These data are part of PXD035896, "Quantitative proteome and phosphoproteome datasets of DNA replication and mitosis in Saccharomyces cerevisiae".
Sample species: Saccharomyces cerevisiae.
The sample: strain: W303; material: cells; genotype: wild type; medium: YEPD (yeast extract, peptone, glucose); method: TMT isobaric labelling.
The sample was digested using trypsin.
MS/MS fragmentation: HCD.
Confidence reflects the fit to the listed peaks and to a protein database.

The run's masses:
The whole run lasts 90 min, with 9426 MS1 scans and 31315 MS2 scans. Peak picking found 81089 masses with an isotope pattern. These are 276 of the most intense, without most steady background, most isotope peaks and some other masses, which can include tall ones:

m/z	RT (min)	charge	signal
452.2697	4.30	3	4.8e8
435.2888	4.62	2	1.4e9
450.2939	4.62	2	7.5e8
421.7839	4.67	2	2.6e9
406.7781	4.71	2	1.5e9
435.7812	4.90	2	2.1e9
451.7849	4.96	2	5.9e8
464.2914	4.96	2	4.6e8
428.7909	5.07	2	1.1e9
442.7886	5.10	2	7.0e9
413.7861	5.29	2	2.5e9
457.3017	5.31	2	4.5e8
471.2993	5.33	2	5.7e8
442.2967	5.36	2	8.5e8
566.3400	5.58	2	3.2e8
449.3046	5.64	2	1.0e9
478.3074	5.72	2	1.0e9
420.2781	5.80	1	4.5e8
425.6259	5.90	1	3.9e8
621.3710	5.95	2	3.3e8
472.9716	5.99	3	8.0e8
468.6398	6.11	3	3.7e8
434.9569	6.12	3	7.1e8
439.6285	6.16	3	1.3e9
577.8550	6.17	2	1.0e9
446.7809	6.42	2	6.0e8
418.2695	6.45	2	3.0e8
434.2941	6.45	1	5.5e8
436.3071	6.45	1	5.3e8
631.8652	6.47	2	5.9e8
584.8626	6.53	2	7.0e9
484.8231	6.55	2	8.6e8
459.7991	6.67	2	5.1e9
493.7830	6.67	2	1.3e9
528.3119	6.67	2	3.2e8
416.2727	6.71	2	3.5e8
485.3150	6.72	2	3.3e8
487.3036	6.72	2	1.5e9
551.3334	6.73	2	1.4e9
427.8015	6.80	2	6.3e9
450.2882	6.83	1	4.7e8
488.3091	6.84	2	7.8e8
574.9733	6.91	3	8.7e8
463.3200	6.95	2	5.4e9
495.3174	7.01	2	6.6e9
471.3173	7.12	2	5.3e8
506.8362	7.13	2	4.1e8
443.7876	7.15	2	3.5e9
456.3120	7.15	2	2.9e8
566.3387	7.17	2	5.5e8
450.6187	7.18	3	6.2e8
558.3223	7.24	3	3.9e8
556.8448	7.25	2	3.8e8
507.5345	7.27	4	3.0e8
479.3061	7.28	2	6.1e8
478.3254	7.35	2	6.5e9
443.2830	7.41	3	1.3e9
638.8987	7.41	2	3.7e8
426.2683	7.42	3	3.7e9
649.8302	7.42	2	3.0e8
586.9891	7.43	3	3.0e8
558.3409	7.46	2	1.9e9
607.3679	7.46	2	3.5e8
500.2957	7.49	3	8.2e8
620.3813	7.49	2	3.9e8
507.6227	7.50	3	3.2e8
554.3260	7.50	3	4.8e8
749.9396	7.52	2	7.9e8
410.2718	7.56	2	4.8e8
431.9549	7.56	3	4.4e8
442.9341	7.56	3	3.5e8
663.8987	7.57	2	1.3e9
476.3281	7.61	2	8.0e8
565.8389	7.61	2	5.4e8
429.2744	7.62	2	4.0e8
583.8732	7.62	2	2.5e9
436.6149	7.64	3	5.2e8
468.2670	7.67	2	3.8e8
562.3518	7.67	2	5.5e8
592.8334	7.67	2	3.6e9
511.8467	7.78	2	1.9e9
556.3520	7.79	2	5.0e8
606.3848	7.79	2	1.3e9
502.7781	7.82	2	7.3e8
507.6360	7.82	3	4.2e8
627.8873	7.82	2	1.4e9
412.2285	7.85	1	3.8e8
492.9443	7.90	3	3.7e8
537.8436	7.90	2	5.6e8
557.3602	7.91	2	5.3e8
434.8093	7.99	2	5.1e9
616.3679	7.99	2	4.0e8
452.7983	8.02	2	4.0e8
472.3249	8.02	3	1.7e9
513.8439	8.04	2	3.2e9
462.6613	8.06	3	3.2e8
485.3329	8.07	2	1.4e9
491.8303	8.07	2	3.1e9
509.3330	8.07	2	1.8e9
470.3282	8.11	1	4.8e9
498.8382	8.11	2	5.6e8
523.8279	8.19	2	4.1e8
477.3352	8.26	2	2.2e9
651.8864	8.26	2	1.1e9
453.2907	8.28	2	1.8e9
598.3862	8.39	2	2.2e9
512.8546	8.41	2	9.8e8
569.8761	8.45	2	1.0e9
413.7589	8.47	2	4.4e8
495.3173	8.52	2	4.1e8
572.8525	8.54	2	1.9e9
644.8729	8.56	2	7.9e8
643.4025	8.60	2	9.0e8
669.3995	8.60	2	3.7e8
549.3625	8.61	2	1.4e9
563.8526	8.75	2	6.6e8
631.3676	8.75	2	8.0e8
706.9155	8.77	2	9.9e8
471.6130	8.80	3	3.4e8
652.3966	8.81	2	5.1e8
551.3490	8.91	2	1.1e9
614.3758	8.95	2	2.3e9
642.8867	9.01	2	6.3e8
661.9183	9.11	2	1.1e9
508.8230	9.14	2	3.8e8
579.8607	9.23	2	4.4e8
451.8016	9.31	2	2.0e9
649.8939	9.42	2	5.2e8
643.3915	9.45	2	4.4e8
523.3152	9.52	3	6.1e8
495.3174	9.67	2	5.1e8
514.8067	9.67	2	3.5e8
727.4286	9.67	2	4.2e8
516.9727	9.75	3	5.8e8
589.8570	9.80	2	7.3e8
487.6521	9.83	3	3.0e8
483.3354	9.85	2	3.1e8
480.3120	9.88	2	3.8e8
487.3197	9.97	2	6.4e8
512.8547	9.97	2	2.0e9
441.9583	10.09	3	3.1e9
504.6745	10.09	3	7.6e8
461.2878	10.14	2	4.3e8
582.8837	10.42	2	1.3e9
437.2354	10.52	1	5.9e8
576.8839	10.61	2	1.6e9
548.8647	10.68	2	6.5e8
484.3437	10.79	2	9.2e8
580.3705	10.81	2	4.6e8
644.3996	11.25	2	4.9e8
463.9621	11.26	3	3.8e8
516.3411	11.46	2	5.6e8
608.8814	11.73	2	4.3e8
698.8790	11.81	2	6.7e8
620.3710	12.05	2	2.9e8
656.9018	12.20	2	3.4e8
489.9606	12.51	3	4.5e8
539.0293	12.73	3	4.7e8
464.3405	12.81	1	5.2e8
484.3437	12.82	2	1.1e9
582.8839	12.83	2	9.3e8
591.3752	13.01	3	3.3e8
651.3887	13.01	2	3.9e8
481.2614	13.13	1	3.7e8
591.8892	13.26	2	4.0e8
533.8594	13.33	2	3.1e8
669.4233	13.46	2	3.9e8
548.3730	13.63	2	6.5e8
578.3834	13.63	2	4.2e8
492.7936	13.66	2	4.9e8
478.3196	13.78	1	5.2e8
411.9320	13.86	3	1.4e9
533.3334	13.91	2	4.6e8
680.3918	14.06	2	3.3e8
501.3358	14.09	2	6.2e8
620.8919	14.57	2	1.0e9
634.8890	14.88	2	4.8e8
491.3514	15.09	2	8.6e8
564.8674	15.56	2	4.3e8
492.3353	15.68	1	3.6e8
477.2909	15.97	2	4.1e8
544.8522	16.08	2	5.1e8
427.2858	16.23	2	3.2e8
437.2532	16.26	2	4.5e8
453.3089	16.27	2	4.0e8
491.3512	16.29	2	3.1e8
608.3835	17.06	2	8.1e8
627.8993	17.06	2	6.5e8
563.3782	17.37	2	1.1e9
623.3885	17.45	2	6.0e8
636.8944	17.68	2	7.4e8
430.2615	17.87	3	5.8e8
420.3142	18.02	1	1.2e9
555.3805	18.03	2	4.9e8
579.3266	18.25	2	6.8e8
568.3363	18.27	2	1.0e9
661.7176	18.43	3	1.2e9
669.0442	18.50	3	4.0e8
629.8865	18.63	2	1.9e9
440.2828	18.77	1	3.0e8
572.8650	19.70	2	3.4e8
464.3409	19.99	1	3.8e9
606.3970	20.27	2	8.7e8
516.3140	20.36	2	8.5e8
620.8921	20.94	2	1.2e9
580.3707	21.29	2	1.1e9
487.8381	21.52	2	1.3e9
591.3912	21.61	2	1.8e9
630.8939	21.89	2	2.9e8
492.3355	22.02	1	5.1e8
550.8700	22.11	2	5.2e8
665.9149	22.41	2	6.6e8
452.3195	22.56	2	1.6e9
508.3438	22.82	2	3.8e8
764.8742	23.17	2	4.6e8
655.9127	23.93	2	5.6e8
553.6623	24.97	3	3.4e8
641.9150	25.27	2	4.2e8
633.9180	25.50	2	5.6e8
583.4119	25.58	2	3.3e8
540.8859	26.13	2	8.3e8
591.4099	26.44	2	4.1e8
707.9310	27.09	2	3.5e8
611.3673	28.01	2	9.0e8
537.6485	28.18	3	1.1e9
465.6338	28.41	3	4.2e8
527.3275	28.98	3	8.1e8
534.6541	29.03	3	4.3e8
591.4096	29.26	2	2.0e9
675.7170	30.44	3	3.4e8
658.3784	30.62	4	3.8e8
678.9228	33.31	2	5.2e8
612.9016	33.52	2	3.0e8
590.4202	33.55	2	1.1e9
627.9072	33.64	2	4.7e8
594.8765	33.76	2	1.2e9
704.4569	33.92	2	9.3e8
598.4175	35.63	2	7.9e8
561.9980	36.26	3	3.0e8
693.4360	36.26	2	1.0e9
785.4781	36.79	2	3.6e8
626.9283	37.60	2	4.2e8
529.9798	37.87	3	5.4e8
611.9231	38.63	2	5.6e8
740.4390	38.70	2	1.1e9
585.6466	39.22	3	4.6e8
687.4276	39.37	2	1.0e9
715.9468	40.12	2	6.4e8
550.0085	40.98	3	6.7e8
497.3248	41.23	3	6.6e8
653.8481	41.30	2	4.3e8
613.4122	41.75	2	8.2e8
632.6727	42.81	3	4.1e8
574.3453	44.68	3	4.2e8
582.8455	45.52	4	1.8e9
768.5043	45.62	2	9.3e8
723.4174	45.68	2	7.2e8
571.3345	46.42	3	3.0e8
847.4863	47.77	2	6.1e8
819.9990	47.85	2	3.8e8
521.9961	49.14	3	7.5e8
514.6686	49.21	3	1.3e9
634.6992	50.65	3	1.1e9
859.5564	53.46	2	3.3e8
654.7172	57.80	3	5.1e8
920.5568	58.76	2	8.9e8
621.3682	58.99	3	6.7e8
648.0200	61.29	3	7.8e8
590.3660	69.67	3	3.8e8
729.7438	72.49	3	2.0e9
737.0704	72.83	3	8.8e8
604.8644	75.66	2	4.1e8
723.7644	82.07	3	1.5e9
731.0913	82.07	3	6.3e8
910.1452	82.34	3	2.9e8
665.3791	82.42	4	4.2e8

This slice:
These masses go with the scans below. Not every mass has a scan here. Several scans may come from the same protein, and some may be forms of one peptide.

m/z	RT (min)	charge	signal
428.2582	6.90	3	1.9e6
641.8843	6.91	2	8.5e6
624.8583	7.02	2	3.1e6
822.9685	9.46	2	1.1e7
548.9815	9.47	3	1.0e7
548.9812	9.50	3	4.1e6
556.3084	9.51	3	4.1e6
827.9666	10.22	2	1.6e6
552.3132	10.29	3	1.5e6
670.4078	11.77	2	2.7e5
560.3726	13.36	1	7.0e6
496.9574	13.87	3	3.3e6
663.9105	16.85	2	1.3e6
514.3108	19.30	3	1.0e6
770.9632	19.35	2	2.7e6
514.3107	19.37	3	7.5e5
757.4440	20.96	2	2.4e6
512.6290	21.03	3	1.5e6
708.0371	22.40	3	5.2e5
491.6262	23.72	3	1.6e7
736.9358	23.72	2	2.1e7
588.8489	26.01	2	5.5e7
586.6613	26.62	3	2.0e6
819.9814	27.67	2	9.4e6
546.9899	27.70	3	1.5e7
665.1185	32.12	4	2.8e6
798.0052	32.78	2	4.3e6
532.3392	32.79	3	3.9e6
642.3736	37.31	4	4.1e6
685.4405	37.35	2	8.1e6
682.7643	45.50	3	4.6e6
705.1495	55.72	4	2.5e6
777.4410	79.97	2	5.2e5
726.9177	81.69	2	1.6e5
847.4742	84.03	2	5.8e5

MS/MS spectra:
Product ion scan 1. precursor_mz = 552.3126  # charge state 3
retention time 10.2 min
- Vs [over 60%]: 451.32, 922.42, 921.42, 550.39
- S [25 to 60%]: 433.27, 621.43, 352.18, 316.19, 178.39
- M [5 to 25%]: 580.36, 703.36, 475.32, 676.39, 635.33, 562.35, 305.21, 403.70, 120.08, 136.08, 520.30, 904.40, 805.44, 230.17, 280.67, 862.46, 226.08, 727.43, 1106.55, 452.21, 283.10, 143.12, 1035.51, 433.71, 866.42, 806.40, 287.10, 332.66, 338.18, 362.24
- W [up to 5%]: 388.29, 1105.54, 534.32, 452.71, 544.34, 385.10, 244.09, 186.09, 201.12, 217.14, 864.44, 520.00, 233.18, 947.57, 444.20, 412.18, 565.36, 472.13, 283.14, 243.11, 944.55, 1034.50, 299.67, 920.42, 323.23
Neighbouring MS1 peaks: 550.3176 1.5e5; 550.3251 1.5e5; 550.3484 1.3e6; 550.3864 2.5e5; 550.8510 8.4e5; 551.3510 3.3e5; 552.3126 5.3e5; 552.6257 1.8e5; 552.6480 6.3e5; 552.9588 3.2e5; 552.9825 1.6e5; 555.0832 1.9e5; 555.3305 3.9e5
ID: (+304.21)-QSDNGDLAVK(+304.21)
Match confidence: confident, 99%
Lower-ranked matches: nothing close
Fragment ions: y1 451.32; y2 550.39; y3 621.43; b1 433.27; b2 520.30; b3 635.33; b5 806.40; b6 921.42; b7 1034.50; b8 1105.54; b6-NH3 904.40; DNG internal 287.10; cleaved tag 305.21; b6 M+1 922.42; b8 M+1 1106.55

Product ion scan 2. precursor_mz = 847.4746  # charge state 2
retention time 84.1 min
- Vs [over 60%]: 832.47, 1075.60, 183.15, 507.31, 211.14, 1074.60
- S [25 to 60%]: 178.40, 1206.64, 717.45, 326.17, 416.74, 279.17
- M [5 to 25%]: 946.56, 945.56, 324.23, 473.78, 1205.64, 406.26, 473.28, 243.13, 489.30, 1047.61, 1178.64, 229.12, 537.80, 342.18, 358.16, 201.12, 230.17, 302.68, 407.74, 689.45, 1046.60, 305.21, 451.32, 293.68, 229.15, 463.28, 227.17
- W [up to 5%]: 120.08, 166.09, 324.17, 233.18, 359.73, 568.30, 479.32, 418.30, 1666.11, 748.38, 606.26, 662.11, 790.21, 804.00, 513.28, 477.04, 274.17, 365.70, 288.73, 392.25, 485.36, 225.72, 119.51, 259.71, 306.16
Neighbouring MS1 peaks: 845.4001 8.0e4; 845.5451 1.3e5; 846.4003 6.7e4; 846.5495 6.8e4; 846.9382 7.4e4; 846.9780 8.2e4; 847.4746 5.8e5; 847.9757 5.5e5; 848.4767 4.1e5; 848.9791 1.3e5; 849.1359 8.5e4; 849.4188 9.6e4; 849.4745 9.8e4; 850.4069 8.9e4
ID: (+304.21)-TTPIDLEMPILF
Match confidence: confident, 99%
Lower-ranked matches: nothing close
Fragment ions: y1 166.09; y2 279.17; y4 489.30; b1 406.26; b2 507.31; b4 717.45; b5 832.47; b6 945.56; b7 1074.60; b8 1205.64; a2 479.32; a4 689.45; a7 1046.60; PIL internal 324.23; PID internal 326.17; MPI internal 342.18; DLE internal 358.16; PIDLE internal 568.30; Imm-F 120.08; cleaved tag 305.21; b6 M+1 946.56; b7 M+1 1075.60

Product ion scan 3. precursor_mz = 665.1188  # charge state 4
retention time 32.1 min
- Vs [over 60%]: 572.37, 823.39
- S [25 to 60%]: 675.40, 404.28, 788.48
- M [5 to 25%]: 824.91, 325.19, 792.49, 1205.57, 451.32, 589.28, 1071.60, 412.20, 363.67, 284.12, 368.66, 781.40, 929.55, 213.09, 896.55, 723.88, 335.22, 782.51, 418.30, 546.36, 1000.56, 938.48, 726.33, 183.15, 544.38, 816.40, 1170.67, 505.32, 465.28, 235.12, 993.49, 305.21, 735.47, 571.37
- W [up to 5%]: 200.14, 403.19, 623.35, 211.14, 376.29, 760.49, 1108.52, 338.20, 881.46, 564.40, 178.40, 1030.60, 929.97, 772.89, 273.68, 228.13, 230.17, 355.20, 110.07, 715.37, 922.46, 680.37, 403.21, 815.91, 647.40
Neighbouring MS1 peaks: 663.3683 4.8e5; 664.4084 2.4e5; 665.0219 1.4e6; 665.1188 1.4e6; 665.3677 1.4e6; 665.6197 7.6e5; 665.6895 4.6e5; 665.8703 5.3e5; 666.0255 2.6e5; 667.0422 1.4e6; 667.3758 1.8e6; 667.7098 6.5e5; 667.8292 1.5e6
ID: (+304.21)-VPAPLNLSDSNTNTHGGNIK(+304.21)
Match confidence: confident, 99%
Lower-ranked matches: nothing close
Fragment ions: y1 451.32; y2 564.40; y4 735.47; y5 792.49; y6 929.55; y6^2+ 465.28; y7 1030.60; y9^2+ 623.35; y10^2+ 680.37; y11^2+ 723.88; y12^2+ 781.40; y13^2+ 824.91; y14^2+ 881.46; y15^2+ 938.48; b1 404.28; b3 572.37; b5 782.51; b6 896.55; y11-NH3^2+ 715.37; y12-NH3^2+ 772.89; y13-H2O^2+ 815.91; y13-NH3^2+ 816.40; y15-NH3^2+ 929.97; a1 376.29; a3 544.38; PL-CO internal 183.15; LN-CO internal 200.14; PL internal 211.14; LN internal 228.13; PLN internal 325.19; Imm-H 110.07; cleaved tag 305.21

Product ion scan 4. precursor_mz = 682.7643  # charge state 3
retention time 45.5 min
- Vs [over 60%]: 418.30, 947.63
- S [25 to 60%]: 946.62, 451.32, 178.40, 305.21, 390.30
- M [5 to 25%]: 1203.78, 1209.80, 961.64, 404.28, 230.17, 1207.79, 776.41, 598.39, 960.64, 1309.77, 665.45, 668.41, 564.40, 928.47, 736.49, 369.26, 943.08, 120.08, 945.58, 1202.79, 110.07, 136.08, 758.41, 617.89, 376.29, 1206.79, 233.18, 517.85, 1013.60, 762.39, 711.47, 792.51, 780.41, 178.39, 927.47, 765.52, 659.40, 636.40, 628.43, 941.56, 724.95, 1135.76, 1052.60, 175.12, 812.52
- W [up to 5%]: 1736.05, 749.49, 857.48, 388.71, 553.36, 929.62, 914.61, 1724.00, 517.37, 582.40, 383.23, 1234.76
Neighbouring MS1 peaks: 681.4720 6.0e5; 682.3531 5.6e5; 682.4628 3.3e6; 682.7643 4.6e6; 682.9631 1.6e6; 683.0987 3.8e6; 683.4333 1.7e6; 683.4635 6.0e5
ID: (+304.21)-K(+304.21)PSLAETLFK(+304.21)
Match confidence: confident, 99%
Lower-ranked matches: nothing close
Fragment ions: y1 451.32; y2 598.39; y3 711.47; y4 812.52; y5 941.56; y9 1309.77; b1^2+ 369.26; b4^2+ 517.85; b5^2+ 553.36; b6 1234.76; b6^2+ 617.89; b7^2+ 668.41; b8^2+ 724.95; b7-H2O^2+ 659.40; Imm-F 120.08; cleaved tag 305.21

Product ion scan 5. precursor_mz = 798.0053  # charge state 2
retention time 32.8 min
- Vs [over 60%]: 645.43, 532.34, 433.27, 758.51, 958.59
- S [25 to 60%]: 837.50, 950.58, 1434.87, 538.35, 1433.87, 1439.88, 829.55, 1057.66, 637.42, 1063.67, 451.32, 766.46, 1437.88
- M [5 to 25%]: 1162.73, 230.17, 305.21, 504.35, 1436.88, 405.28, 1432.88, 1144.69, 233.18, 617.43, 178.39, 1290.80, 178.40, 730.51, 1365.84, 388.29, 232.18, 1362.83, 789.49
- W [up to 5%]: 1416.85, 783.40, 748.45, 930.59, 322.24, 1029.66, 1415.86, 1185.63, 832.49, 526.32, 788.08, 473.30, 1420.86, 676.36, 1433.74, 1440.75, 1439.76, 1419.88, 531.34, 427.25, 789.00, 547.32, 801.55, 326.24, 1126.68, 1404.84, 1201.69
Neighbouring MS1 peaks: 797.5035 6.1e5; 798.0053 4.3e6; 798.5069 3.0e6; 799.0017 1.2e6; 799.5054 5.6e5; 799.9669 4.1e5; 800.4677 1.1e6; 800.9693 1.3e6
ID: (+304.21)-QVIIAEVSK(+304.21)
Match confidence: confident, 99%
Lower-ranked matches: nothing close
Fragment ions: y1 451.32; y2 538.35; y3 637.42; y4 766.46; y5 837.50; y6 950.58; y7 1063.67; y8 1162.73; b1 433.27; b2 532.34; b3 645.43; b4 758.51; b5 829.55; b6 958.59; b7 1057.66; b8 1144.69; y4-H2O 748.45; b8-H2O 1126.68; a1 405.28; a2 504.35; a3 617.43; a4 730.51; a5 801.55; a6 930.59; a7 1029.66; precursor-H2O^2+ 789.00; precursor-NH3^2+ 789.49; VII internal 326.24; IIAE internal 427.25; cleaved tag 305.21

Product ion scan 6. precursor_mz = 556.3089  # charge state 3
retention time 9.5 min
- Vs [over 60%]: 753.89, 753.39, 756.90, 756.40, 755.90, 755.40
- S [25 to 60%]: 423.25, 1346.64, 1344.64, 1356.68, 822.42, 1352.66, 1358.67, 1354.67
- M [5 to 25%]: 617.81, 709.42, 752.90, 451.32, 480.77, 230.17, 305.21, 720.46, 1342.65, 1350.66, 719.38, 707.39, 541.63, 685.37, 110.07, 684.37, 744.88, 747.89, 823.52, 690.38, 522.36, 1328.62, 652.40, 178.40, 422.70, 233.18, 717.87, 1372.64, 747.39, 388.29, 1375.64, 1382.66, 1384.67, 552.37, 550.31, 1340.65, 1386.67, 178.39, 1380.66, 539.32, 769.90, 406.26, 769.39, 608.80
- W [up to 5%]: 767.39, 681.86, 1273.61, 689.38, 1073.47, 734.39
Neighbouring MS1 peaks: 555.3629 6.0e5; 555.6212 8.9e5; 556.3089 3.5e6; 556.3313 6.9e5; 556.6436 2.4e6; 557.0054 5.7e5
ID: (+304.21)-TTAEDTSIAK(+304.21) + a sodium ion in place of a proton (+21.982 Da) (site open)
Match confidence: tentative, 40%
Lower-ranked matches: anything else (tentative, 60%)
Fragment ions: y1 451.32; y2 522.36; y5 823.52; y6^2+ 480.77; b1 406.26; b4 707.39; b4-H2O 689.38; precursor-H2O^3+ 550.31; cleaved tag 305.21

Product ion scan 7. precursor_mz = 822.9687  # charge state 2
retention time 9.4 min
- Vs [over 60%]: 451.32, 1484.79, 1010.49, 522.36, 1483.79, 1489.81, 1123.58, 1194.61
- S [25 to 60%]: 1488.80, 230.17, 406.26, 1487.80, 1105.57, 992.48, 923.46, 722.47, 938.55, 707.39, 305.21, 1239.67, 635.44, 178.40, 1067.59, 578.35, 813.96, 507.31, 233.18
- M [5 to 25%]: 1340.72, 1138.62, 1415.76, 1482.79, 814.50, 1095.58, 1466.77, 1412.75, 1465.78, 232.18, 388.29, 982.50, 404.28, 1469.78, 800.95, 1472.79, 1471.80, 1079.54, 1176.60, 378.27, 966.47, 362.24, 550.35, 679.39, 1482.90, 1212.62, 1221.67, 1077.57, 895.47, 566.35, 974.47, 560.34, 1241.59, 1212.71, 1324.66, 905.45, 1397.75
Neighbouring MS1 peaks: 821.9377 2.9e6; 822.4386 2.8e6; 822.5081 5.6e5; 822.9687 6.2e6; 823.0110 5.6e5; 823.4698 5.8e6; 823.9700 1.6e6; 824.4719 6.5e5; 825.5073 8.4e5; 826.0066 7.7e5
ID: (+304.21)-TTAEDTSIAK(+304.21)
Match confidence: fairly confident, 95%
Lower-ranked matches: nothing close
Fragment ions: y1 451.32; y2 522.36; y3 635.44; y4 722.47; y6 938.55; y7 1067.59; y8 1138.62; y9 1239.67; b1 406.26; b2 507.31; b3 578.35; b4 707.39; b6 923.46; b7 1010.49; b8 1123.58; b9 1194.61; y9-H2O 1221.67; b3-H2O 560.34; b6-H2O 905.45; b7-H2O 992.48; b8-H2O 1105.57; b9-H2O 1176.60; a1 378.27; a3 550.35; a4 679.39; a6 895.47; a7 982.50; a8 1095.58; precursor-H2O^2+ 813.96; cleaved tag 305.21

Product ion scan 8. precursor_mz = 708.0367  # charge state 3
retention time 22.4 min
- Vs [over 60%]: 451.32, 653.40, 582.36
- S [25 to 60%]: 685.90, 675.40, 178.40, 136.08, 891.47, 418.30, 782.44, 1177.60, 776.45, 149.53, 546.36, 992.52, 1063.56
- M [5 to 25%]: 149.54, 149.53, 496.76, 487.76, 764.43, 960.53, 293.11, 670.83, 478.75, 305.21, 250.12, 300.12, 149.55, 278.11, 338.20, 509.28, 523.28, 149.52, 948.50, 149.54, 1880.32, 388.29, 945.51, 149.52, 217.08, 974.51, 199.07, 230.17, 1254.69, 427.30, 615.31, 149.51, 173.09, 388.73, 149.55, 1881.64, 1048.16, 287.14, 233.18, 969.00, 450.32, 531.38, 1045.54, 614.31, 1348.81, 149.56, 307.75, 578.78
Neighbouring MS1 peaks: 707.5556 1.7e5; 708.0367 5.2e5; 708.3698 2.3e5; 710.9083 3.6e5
ID: (+304.21)-LQETDTANYEAMK(+304.21)
Match confidence: confident, 99%
Lower-ranked matches: nothing close
Fragment ions: y1 451.32; y2 582.36; y3 653.40; y4 782.44; y5 945.51; b1 418.30; b2 546.36; b3 675.40; b4 776.45; b5 891.47; b6 992.52; b7 1063.56; b8 1177.60; y4-H2O 764.43; b6-H2O 974.51; b7-H2O 1045.54; TA internal 173.09; TD-H2O internal 199.07; TD internal 217.08; NY-CO internal 250.12; NY internal 278.11; TAN internal 287.14; YE internal 293.11; Imm-Y 136.08; cleaved tag 305.21

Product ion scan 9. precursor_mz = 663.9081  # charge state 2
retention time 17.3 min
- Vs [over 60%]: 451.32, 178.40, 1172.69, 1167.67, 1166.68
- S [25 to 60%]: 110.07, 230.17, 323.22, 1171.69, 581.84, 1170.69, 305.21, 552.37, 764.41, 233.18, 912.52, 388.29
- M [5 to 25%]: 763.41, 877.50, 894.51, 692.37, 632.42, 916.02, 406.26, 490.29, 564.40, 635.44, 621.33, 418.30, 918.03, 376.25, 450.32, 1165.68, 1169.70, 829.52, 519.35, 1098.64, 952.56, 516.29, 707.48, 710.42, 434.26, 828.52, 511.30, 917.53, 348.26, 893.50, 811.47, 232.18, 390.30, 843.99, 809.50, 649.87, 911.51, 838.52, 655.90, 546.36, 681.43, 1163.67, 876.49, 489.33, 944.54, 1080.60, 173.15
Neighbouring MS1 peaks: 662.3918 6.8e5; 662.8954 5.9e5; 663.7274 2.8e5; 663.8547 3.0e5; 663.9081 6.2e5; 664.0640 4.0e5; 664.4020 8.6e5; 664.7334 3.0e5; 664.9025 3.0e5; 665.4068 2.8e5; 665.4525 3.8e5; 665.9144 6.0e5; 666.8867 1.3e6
ID: (+304.21)-ANMAALK(+304.21)
Match confidence: confident, 99%
Lower-ranked matches: nothing close
Fragment ions: y1 451.32; y2 564.40; y3 635.44; b1 376.25; b2 490.29; b3 621.33; b4 692.37; b5 763.41; b6 876.49; a1 348.26; cleaved tag 305.21

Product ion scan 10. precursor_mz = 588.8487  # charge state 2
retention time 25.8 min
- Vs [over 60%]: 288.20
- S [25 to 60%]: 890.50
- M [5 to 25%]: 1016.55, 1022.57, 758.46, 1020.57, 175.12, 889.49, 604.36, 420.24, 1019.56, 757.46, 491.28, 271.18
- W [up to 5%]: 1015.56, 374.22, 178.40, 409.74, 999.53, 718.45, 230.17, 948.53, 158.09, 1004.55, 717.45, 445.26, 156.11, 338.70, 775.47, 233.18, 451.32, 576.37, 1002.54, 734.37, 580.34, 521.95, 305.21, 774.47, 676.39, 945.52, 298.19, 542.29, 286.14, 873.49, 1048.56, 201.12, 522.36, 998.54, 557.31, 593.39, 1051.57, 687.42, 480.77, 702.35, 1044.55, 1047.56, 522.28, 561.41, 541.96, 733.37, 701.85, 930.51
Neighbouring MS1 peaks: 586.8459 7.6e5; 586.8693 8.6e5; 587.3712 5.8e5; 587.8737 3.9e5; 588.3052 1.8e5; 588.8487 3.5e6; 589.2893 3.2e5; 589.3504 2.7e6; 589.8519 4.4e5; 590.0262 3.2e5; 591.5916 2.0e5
ID: (+304.21)-DALLGDIR
Match confidence: confident, 99%
Lower-ranked matches: nothing close
Fragment ions: y1 175.12; y2 288.20; y7 757.46; b1 420.24; b2 491.28; b3 604.36; b4 717.45; b5 774.47; b6 889.49; y1-NH3 158.09; y2-NH3 271.18; a3 576.37; LGD internal 286.14; cleaved tag 305.21

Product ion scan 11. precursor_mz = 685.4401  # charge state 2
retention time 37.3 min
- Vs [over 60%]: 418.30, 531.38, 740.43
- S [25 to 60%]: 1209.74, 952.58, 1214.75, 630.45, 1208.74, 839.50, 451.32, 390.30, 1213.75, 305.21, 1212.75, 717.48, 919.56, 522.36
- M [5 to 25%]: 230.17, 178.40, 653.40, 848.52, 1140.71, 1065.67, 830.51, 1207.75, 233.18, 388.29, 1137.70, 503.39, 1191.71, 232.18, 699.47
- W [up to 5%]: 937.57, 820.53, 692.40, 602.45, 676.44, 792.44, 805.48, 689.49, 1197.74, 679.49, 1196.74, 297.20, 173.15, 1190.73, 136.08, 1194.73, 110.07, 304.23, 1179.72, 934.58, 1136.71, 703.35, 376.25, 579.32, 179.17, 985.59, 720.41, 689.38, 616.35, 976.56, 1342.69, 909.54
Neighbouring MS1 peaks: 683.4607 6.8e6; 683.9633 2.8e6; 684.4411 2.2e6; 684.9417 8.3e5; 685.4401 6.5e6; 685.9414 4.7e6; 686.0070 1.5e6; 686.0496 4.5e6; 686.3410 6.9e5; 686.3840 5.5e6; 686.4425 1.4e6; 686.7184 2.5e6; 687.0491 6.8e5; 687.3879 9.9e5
ID: (+304.21)-IIVSMAK(+304.21)
Match confidence: confident, 99%
Lower-ranked matches: nothing close
Fragment ions: y1 451.32; y2 522.36; y3 653.40; y4 740.43; y5 839.50; y6 952.58; b1 418.30; b2 531.38; b3 630.45; b4 717.48; b5 848.52; b6 919.56; y6-H2O 934.58; b4-H2O 699.47; b5-H2O 830.51; a1 390.30; a2 503.39; a3 602.45; a4 689.49; a5 820.53; precursor-H2O^2+ 676.44; cleaved tag 305.21

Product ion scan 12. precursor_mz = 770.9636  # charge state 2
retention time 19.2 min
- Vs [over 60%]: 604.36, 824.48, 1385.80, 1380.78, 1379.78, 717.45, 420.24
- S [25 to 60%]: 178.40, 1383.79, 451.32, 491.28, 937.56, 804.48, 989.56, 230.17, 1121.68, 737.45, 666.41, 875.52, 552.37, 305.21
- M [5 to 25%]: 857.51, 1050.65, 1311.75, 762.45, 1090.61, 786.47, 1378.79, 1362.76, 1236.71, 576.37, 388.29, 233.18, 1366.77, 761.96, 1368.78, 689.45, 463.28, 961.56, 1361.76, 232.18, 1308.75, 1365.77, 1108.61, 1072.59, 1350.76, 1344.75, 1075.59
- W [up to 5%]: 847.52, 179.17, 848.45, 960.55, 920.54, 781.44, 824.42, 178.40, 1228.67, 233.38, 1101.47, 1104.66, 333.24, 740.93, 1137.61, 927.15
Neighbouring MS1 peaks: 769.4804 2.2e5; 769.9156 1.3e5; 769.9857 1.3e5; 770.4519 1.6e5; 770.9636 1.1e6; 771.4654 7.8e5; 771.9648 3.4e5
ID: (+304.21)-DALLSANTK(+304.21)
Match confidence: confident, 99%
Lower-ranked matches: nothing close
Fragment ions: y1 451.32; y2 552.37; y3 666.41; y4 737.45; y5 824.48; y6 937.56; y7 1050.65; y8 1121.68; b1 420.24; b2 491.28; b3 604.36; b4 717.45; b5 804.48; b6 875.52; b7 989.56; b8 1090.61; y6-NH3 920.54; y8-NH3 1104.66; b5-H2O 786.47; b6-H2O 857.51; b8-H2O 1072.59; a2 463.28; a3 576.37; a4 689.45; a6 847.52; a7 961.56; precursor-H2O^2+ 761.96; precursor-NH3^2+ 762.45; cleaved tag 305.21

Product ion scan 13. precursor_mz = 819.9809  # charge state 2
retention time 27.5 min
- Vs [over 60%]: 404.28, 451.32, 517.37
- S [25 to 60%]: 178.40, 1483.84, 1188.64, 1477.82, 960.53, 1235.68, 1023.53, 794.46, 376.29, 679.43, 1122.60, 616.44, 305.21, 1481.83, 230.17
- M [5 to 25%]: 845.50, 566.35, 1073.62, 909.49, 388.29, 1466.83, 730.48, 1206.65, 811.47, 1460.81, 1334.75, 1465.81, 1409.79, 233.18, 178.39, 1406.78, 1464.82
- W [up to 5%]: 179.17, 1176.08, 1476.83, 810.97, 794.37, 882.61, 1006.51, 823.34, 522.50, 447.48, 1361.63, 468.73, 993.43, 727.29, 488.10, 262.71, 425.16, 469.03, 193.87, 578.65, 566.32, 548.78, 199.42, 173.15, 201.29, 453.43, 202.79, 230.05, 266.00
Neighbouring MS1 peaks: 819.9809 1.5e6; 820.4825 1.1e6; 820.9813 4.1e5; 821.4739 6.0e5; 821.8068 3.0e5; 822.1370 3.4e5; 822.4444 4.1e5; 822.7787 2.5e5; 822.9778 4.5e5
ID: (+304.21)-VIVNDDLDK(+304.21)
Match confidence: confident, 99%
Lower-ranked matches: nothing close
Fragment ions: y1 451.32; y2 566.35; y3 679.43; y4 794.46; y5 909.49; y6 1023.53; y7 1122.60; y8 1235.68; b1 404.28; b2 517.37; b3 616.44; b4 730.48; b5 845.50; b6 960.53; b7 1073.62; b8 1188.64; y6-NH3 1006.51; a1 376.29; precursor-H2O^2+ 810.97; precursor-NH3^2+ 811.47; cleaved tag 305.21

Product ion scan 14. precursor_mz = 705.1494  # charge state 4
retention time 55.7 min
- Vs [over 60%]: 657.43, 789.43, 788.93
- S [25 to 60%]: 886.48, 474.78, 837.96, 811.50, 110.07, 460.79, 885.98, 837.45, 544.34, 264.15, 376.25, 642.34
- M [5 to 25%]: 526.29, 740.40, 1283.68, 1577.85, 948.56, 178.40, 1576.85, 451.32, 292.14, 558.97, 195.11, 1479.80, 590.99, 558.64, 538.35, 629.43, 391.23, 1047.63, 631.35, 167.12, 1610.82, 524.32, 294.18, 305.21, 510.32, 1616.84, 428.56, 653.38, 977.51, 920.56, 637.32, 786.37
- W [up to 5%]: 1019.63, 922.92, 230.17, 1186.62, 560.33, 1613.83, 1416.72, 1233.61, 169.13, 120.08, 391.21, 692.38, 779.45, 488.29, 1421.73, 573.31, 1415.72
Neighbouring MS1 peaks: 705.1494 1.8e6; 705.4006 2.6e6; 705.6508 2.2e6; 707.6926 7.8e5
ID: (+304.21)-APALPGHVPPPPVPPVLSDDSK(+304.21) and a sodium ion in place of a proton (+21.982 Da), position not fixed by the fragments
Match confidence: fairly confident, 90%
Lower-ranked matches: nothing close
Fragment ions: y1 451.32; y2 538.35; y3 653.38; y8 1186.62; y9 1283.68; y9^2+ 642.34; y11 1479.80; y11^2+ 740.40; y12 1576.85; y12^2+ 788.93; y13^2+ 837.45; y14^2+ 885.98; b1 376.25; b3 544.34; b4 657.43; b6 811.50; b7 948.56; b7^2+ 474.78; b8 1047.63; b8^2+ 524.32; a4 629.43; a7 920.56; a8 1019.63; PP-CO internal 167.12; PP internal 195.11; PGH internal 292.14; VPP internal 294.18; PGHV internal 391.21; VPPP internal 391.23; PPPPV internal 488.29; PALPGH internal 573.31; Imm-H 110.07; cleaved tag 305.21; y12^2+ M+1 789.43; y13^2+ M+1 837.96; y14^2+ M+1 886.48; y12 M+1 1577.85

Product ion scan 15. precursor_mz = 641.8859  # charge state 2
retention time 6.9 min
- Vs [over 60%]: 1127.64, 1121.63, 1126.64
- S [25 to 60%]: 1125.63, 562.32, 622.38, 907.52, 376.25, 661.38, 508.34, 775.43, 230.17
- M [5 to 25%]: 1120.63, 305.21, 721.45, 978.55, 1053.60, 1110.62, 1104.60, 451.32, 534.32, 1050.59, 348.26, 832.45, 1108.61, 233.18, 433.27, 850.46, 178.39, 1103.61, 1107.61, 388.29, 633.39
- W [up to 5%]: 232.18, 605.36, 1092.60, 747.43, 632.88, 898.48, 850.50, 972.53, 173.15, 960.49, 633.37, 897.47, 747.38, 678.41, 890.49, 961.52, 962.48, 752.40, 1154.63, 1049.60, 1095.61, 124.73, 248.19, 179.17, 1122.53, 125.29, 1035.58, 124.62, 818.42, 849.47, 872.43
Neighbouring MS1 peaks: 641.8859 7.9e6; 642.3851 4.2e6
ID: (+304.21)-AGEVNGK(+304.21)
Match confidence: confident, 99%
Lower-ranked matches: nothing close
Fragment ions: y1 451.32; y2 508.34; y3 622.38; y4 721.45; y5 850.50; y6 907.52; b1 376.25; b2 433.27; b3 562.32; b4 661.38; b5 775.43; b6 832.45; y3-NH3 605.36; y6-NH3 890.49; a1 348.26; a3 534.32; a4 633.39; a5 747.43; precursor-H2O^2+ 632.88; precursor-NH3^2+ 633.37; cleaved tag 305.21

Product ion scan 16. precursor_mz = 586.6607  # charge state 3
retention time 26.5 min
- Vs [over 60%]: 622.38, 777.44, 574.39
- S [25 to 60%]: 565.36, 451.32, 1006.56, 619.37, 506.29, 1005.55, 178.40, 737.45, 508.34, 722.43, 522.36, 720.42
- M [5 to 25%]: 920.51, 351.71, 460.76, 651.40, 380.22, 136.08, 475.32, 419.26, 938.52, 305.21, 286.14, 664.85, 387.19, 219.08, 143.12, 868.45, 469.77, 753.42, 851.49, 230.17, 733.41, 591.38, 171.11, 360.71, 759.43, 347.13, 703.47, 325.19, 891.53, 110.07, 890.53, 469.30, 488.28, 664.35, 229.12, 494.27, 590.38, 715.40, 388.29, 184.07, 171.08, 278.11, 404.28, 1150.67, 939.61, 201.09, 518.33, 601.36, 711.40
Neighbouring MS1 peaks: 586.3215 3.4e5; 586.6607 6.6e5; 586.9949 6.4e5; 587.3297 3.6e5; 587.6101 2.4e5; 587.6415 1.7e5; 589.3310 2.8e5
ID: (+304.21)-NSLTGLDMGGGK(+304.21)
Match confidence: confident, 99%
Lower-ranked matches: nothing close
Fragment ions: y1 451.32; y2 508.34; y3 565.36; y4 622.38; y5 753.42; y6 868.45; b1 419.26; b2 506.29; b3 619.37; b4 720.42; b5 777.44; b6 890.53; b7 1005.55; b2-H2O 488.28; b3-H2O 601.36; b5-H2O 759.43; a3 591.38; GL-CO internal 143.12; GL internal 171.11; LD internal 229.12; GLD internal 286.14; TGLD internal 387.19; cleaved tag 305.21; b6 M+1 891.53

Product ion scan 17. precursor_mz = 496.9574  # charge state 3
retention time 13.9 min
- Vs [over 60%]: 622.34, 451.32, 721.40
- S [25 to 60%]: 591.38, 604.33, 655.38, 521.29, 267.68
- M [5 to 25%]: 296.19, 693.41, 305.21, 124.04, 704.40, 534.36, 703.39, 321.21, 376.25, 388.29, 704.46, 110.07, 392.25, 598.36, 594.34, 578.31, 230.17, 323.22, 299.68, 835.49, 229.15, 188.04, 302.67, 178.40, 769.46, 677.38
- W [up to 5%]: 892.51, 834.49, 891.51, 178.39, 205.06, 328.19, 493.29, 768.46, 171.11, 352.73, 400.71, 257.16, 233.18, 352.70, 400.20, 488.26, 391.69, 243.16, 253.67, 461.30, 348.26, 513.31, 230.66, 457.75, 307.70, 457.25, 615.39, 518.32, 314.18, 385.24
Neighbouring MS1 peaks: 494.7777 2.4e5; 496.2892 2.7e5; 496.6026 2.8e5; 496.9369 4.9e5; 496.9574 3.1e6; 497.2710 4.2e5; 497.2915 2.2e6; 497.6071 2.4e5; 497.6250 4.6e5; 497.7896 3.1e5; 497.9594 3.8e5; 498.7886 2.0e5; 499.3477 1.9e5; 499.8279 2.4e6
ID: (+304.21)-SETVLGM(+15.99)K(+304.21)
Match confidence: confident, 99%
Lower-ranked matches: nothing close
Fragment ions: y1 451.32; y2 598.36; y2^2+ 299.68; y3 655.38; y3^2+ 328.19; y4 768.46; b1 392.25; b2 521.29; b3 622.34; b4 721.40; b5 834.49; b6 891.51; y2-CH4SO 534.36; y2-CH4SO^2+ 267.68; y3-CH4SO 591.38; y3-CH4SO^2+ 296.19; y4-CH4SO 704.46; b3-H2O 604.33; b4-H2O 703.39; a2 493.29; a3 594.34; a4 693.41; LG internal 171.11; GM(+15.99) internal 205.06; cleaved tag 305.21; b6 M+1 892.51

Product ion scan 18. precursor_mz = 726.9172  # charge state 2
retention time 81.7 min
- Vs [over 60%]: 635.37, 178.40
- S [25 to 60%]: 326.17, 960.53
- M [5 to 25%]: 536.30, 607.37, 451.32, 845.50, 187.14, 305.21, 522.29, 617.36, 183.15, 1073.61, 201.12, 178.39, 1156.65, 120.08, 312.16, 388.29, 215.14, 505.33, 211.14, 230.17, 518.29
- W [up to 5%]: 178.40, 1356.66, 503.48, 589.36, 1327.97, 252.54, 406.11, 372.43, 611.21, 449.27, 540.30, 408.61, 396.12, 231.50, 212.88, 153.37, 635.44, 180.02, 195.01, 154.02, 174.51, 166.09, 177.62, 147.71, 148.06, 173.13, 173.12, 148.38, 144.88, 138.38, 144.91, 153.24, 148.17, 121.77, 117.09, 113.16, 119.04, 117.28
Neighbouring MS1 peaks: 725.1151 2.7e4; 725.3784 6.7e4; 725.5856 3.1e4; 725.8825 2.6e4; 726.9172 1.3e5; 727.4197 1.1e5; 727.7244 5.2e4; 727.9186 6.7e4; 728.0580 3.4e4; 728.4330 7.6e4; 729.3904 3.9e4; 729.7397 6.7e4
ID: (+304.21)-GSSVPLDLTLF
Match confidence: confident, 99%
Lower-ranked matches: nothing close
Fragment ions: y1 166.09; b2 449.27; b3 536.30; b4 635.37; b6 845.50; b7 960.53; b8 1073.61; b3-H2O 518.29; b4-H2O 617.36; b9-H2O 1156.65; a4 607.37; PLD internal 326.17; Imm-F 120.08; cleaved tag 305.21

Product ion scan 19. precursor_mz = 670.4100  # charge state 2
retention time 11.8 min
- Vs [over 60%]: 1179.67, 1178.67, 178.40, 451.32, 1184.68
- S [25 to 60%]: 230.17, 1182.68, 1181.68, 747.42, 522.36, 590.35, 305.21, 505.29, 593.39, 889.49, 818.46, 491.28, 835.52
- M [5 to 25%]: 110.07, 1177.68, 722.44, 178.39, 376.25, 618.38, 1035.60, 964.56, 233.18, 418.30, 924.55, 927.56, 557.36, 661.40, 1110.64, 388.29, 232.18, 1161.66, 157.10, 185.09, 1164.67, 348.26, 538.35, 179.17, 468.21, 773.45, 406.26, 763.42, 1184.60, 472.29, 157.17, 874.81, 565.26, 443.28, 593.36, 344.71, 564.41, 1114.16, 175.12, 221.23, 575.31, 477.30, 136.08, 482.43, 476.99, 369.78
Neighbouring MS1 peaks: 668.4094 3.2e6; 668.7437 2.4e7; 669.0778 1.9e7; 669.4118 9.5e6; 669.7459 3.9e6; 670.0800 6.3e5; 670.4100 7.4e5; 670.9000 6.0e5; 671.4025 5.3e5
ID: (+304.21)-AELEAAK(+304.21)
Match confidence: fairly confident, 90%
Lower-ranked matches: nothing close
Fragment ions: y1 451.32; y2 522.36; y3 593.39; y4 722.44; y5 835.52; y6 964.56; b1 376.25; b2 505.29; b3 618.38; b4 747.42; b5 818.46; b6 889.49; a1 348.26; a2 477.30; precursor-H2O^2+ 661.40; cleaved tag 305.21

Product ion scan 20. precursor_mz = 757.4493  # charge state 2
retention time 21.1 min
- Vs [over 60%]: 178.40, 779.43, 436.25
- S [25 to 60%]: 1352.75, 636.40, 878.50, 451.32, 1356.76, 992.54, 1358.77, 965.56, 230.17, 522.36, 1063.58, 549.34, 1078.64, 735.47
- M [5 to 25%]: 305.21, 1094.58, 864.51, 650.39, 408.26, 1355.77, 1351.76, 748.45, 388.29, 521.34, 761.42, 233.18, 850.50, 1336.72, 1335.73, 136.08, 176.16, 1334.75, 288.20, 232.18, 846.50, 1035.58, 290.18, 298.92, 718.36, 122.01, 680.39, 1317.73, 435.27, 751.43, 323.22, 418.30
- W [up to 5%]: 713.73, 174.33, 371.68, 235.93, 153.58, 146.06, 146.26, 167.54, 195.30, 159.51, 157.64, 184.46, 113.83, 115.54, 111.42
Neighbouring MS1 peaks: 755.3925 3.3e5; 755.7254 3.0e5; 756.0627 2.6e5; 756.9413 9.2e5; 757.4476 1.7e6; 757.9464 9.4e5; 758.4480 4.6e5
ID: (+304.21)-MITEVNAK(+304.21)
Match confidence: confident, 99%
Lower-ranked matches: nothing close
Fragment ions: y1 451.32; y2 522.36; y3 636.40; y4 735.47; y5 864.51; y6 965.56; y7 1078.64; b1 436.25; b2 549.34; b3 650.39; b4 779.43; b5 878.50; b6 992.54; b7 1063.58; y5-H2O 846.50; b4-H2O 761.42; a1 408.26; a2 521.34; a4 751.43; a5 850.50; a7 1035.58; precursor-H2O^2+ 748.45; cleaved tag 305.21

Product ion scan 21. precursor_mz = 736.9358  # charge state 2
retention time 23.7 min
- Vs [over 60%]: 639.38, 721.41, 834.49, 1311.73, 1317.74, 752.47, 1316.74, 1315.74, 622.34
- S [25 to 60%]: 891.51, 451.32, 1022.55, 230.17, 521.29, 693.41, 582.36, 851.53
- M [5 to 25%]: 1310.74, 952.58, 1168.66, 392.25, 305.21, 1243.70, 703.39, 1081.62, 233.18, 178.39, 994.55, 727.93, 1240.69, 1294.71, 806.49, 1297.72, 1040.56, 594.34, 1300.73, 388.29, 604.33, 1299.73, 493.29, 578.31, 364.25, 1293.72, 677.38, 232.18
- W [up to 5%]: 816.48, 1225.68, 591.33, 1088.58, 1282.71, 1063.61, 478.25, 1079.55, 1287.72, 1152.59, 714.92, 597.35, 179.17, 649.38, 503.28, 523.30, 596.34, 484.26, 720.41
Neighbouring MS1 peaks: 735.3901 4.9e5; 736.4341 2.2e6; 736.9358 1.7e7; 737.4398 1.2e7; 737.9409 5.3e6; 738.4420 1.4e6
Relative to scan 17, this peptide measures about 15.99 Da lighter. Recurring here: that scan's b1, b2, b3, b4, b5, b6 and y1. Moved by the same mass: scan 17's y2 to 582.36, y3 to 639.38, y4 to 752.47.
ID: (+304.21)-SETVLGMK(+304.21)
Match confidence: confident, 99%
Lower-ranked matches: nothing close
Fragment ions: y1 451.32; y2 582.36; y3 639.38; y4 752.47; y5 851.53; y6 952.58; y7 1081.62; b1 392.25; b2 521.29; b3 622.34; b4 721.41; b5 834.49; b6 891.51; b7 1022.55; y7-H2O 1063.61; b2-H2O 503.28; b3-H2O 604.33; b4-H2O 703.39; b5-H2O 816.48; a1 364.25; a2 493.29; a3 594.34; a4 693.41; a5 806.49; a7 994.55; precursor-H2O^2+ 727.93; cleaved tag 305.21

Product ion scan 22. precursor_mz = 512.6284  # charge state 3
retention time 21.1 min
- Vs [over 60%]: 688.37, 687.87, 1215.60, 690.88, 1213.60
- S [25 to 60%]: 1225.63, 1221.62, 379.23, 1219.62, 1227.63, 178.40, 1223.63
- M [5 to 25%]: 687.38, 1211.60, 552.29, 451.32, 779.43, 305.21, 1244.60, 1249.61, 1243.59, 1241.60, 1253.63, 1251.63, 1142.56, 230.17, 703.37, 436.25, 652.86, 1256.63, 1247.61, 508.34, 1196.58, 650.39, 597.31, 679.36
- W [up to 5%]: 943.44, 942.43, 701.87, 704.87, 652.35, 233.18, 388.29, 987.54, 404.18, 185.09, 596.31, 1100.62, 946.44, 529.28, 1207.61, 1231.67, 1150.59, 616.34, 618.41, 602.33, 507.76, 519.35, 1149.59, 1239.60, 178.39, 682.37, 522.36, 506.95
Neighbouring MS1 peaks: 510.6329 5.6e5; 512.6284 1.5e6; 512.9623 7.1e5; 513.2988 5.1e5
ID: no reliable match

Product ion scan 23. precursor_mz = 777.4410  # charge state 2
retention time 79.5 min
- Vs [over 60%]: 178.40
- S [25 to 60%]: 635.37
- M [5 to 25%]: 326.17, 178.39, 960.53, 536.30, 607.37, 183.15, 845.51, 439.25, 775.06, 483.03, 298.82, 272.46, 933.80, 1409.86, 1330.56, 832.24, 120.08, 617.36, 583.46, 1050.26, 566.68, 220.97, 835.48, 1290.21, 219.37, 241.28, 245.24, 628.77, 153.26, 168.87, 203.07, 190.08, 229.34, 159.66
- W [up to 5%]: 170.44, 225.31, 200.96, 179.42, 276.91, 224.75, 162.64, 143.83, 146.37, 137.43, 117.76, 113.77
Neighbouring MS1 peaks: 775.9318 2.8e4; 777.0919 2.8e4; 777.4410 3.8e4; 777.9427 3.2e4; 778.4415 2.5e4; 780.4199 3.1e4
Compared with scan 18, the neutral mass is about 101.05 Da heavier. Shared peaks include scan 18's b3, b4, b6 and b7.
ID: (+304.21)-GSSVPLDLTLFT
Match confidence: tentative, 60%
Lower-ranked matches: anything else (tentative, 40%)
Fragment ions: b3 536.30; b4 635.37; b6 845.51; b7 960.53; b4-H2O 617.36; a4 607.37; PLD internal 326.17; PLDL internal 439.25; Imm-F 120.08

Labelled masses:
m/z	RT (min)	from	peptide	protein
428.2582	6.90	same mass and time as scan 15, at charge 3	(+304.21)-AGEVNGK(+304.21)	GUK1
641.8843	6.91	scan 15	(+304.21)-AGEVNGK(+304.21)	GUK1
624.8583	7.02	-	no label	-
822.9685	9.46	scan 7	(+304.21)-TTAEDTSIAK(+304.21)	DIG1
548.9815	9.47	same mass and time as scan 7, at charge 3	(+304.21)-TTAEDTSIAK(+304.21)	DIG1
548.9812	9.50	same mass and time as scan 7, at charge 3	(+304.21)-TTAEDTSIAK(+304.21)	DIG1
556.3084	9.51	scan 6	(+304.21)-TTAEDTSIAK(+304.21) + a sodium ion in place of a proton (+21.982 Da) (site open) (only a guess)	DIG1, if the peptide is right
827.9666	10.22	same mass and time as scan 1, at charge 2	(+304.21)-QSDNGDLAVK(+304.21)	FRS1
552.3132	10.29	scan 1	(+304.21)-QSDNGDLAVK(+304.21)	FRS1
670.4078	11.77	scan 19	(+304.21)-AELEAAK(+304.21)	RPG1
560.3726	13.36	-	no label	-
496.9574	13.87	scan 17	(+304.21)-SETVLGM(+15.99)K(+304.21)	VRP1
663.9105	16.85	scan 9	(+304.21)-ANMAALK(+304.21)	MEU1
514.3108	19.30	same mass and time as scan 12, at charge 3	(+304.21)-DALLSANTK(+304.21)	DIG1
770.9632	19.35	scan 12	(+304.21)-DALLSANTK(+304.21)	DIG1
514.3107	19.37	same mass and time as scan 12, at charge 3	(+304.21)-DALLSANTK(+304.21)	DIG1
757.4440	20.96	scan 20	(+304.21)-MITEVNAK(+304.21)	RPG1
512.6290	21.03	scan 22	no label	-
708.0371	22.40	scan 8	(+304.21)-LQETDTANYEAMK(+304.21)	RPG1
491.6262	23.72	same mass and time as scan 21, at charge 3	(+304.21)-SETVLGMK(+304.21)	VRP1
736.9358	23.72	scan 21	(+304.21)-SETVLGMK(+304.21)	VRP1
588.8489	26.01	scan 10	(+304.21)-DALLGDIR	VRP1
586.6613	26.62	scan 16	(+304.21)-NSLTGLDMGGGK(+304.21)	GDH1
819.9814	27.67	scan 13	(+304.21)-VIVNDDLDK(+304.21)	GUK1
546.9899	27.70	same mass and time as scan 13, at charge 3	(+304.21)-VIVNDDLDK(+304.21)	GUK1
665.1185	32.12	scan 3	(+304.21)-VPAPLNLSDSNTNTHGGNIK(+304.21)	DIG1
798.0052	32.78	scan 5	(+304.21)-QVIIAEVSK(+304.21)	RPG1
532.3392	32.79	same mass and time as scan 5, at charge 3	(+304.21)-QVIIAEVSK(+304.21)	RPG1
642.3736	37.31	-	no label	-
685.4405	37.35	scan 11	(+304.21)-IIVSMAK(+304.21)	MEU1
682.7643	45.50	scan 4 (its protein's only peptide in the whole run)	(+304.21)-K(+304.21)PSLAETLFK(+304.21)	CYR1 (rests on one peptide)
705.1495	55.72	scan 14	(+304.21)-APALPGHVPPPPVPPVLSDDSK(+304.21) with a sodium ion in place of a proton (+21.982 Da); the site is not settled	VRP1
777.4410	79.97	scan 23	(+304.21)-GSSVPLDLTLFT (uncertain)	VRP1, if the peptide is right
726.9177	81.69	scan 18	(+304.21)-GSSVPLDLTLF	VRP1
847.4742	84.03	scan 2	(+304.21)-TTPIDLEMPILF	ADE6

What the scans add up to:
- Scans 3, 7 and 12: 3 peptides of Down-regulator of invasive growth 1 (DIG1, Q03063). These scans cover residues 9-18, 101-120 and 326-334 of its 452 residues. Scan 6 may belong here too.
- Scans 5, 8, 19 and 20: 4 peptides of Eukaryotic translation initiation factor 3 subunit A (RPG1, P38249). These scans cover residues 672-679, 699-707, 745-757 and 809-815 of its 964 residues.
- Scans 9 and 11: 2 peptides of S-methyl-5'-thioadenosine phosphorylase (MEU1, Q07938). These scans cover residues 104-110 and 288-294 of its 337 residues.
- Scans 10, 14, 17, 18 and 21: 4 peptides of Verprolin (VRP1, P37370). These scans cover residues 32-39, 596-603, 607-628 and 806-816 of its 817 residues. Scan 23 may belong here too.
- Scans 13 and 15: 2 peptides of Guanylate kinase (GUK1, P15454). These scans cover residues 43-49 and 166-174 of its 187 residues.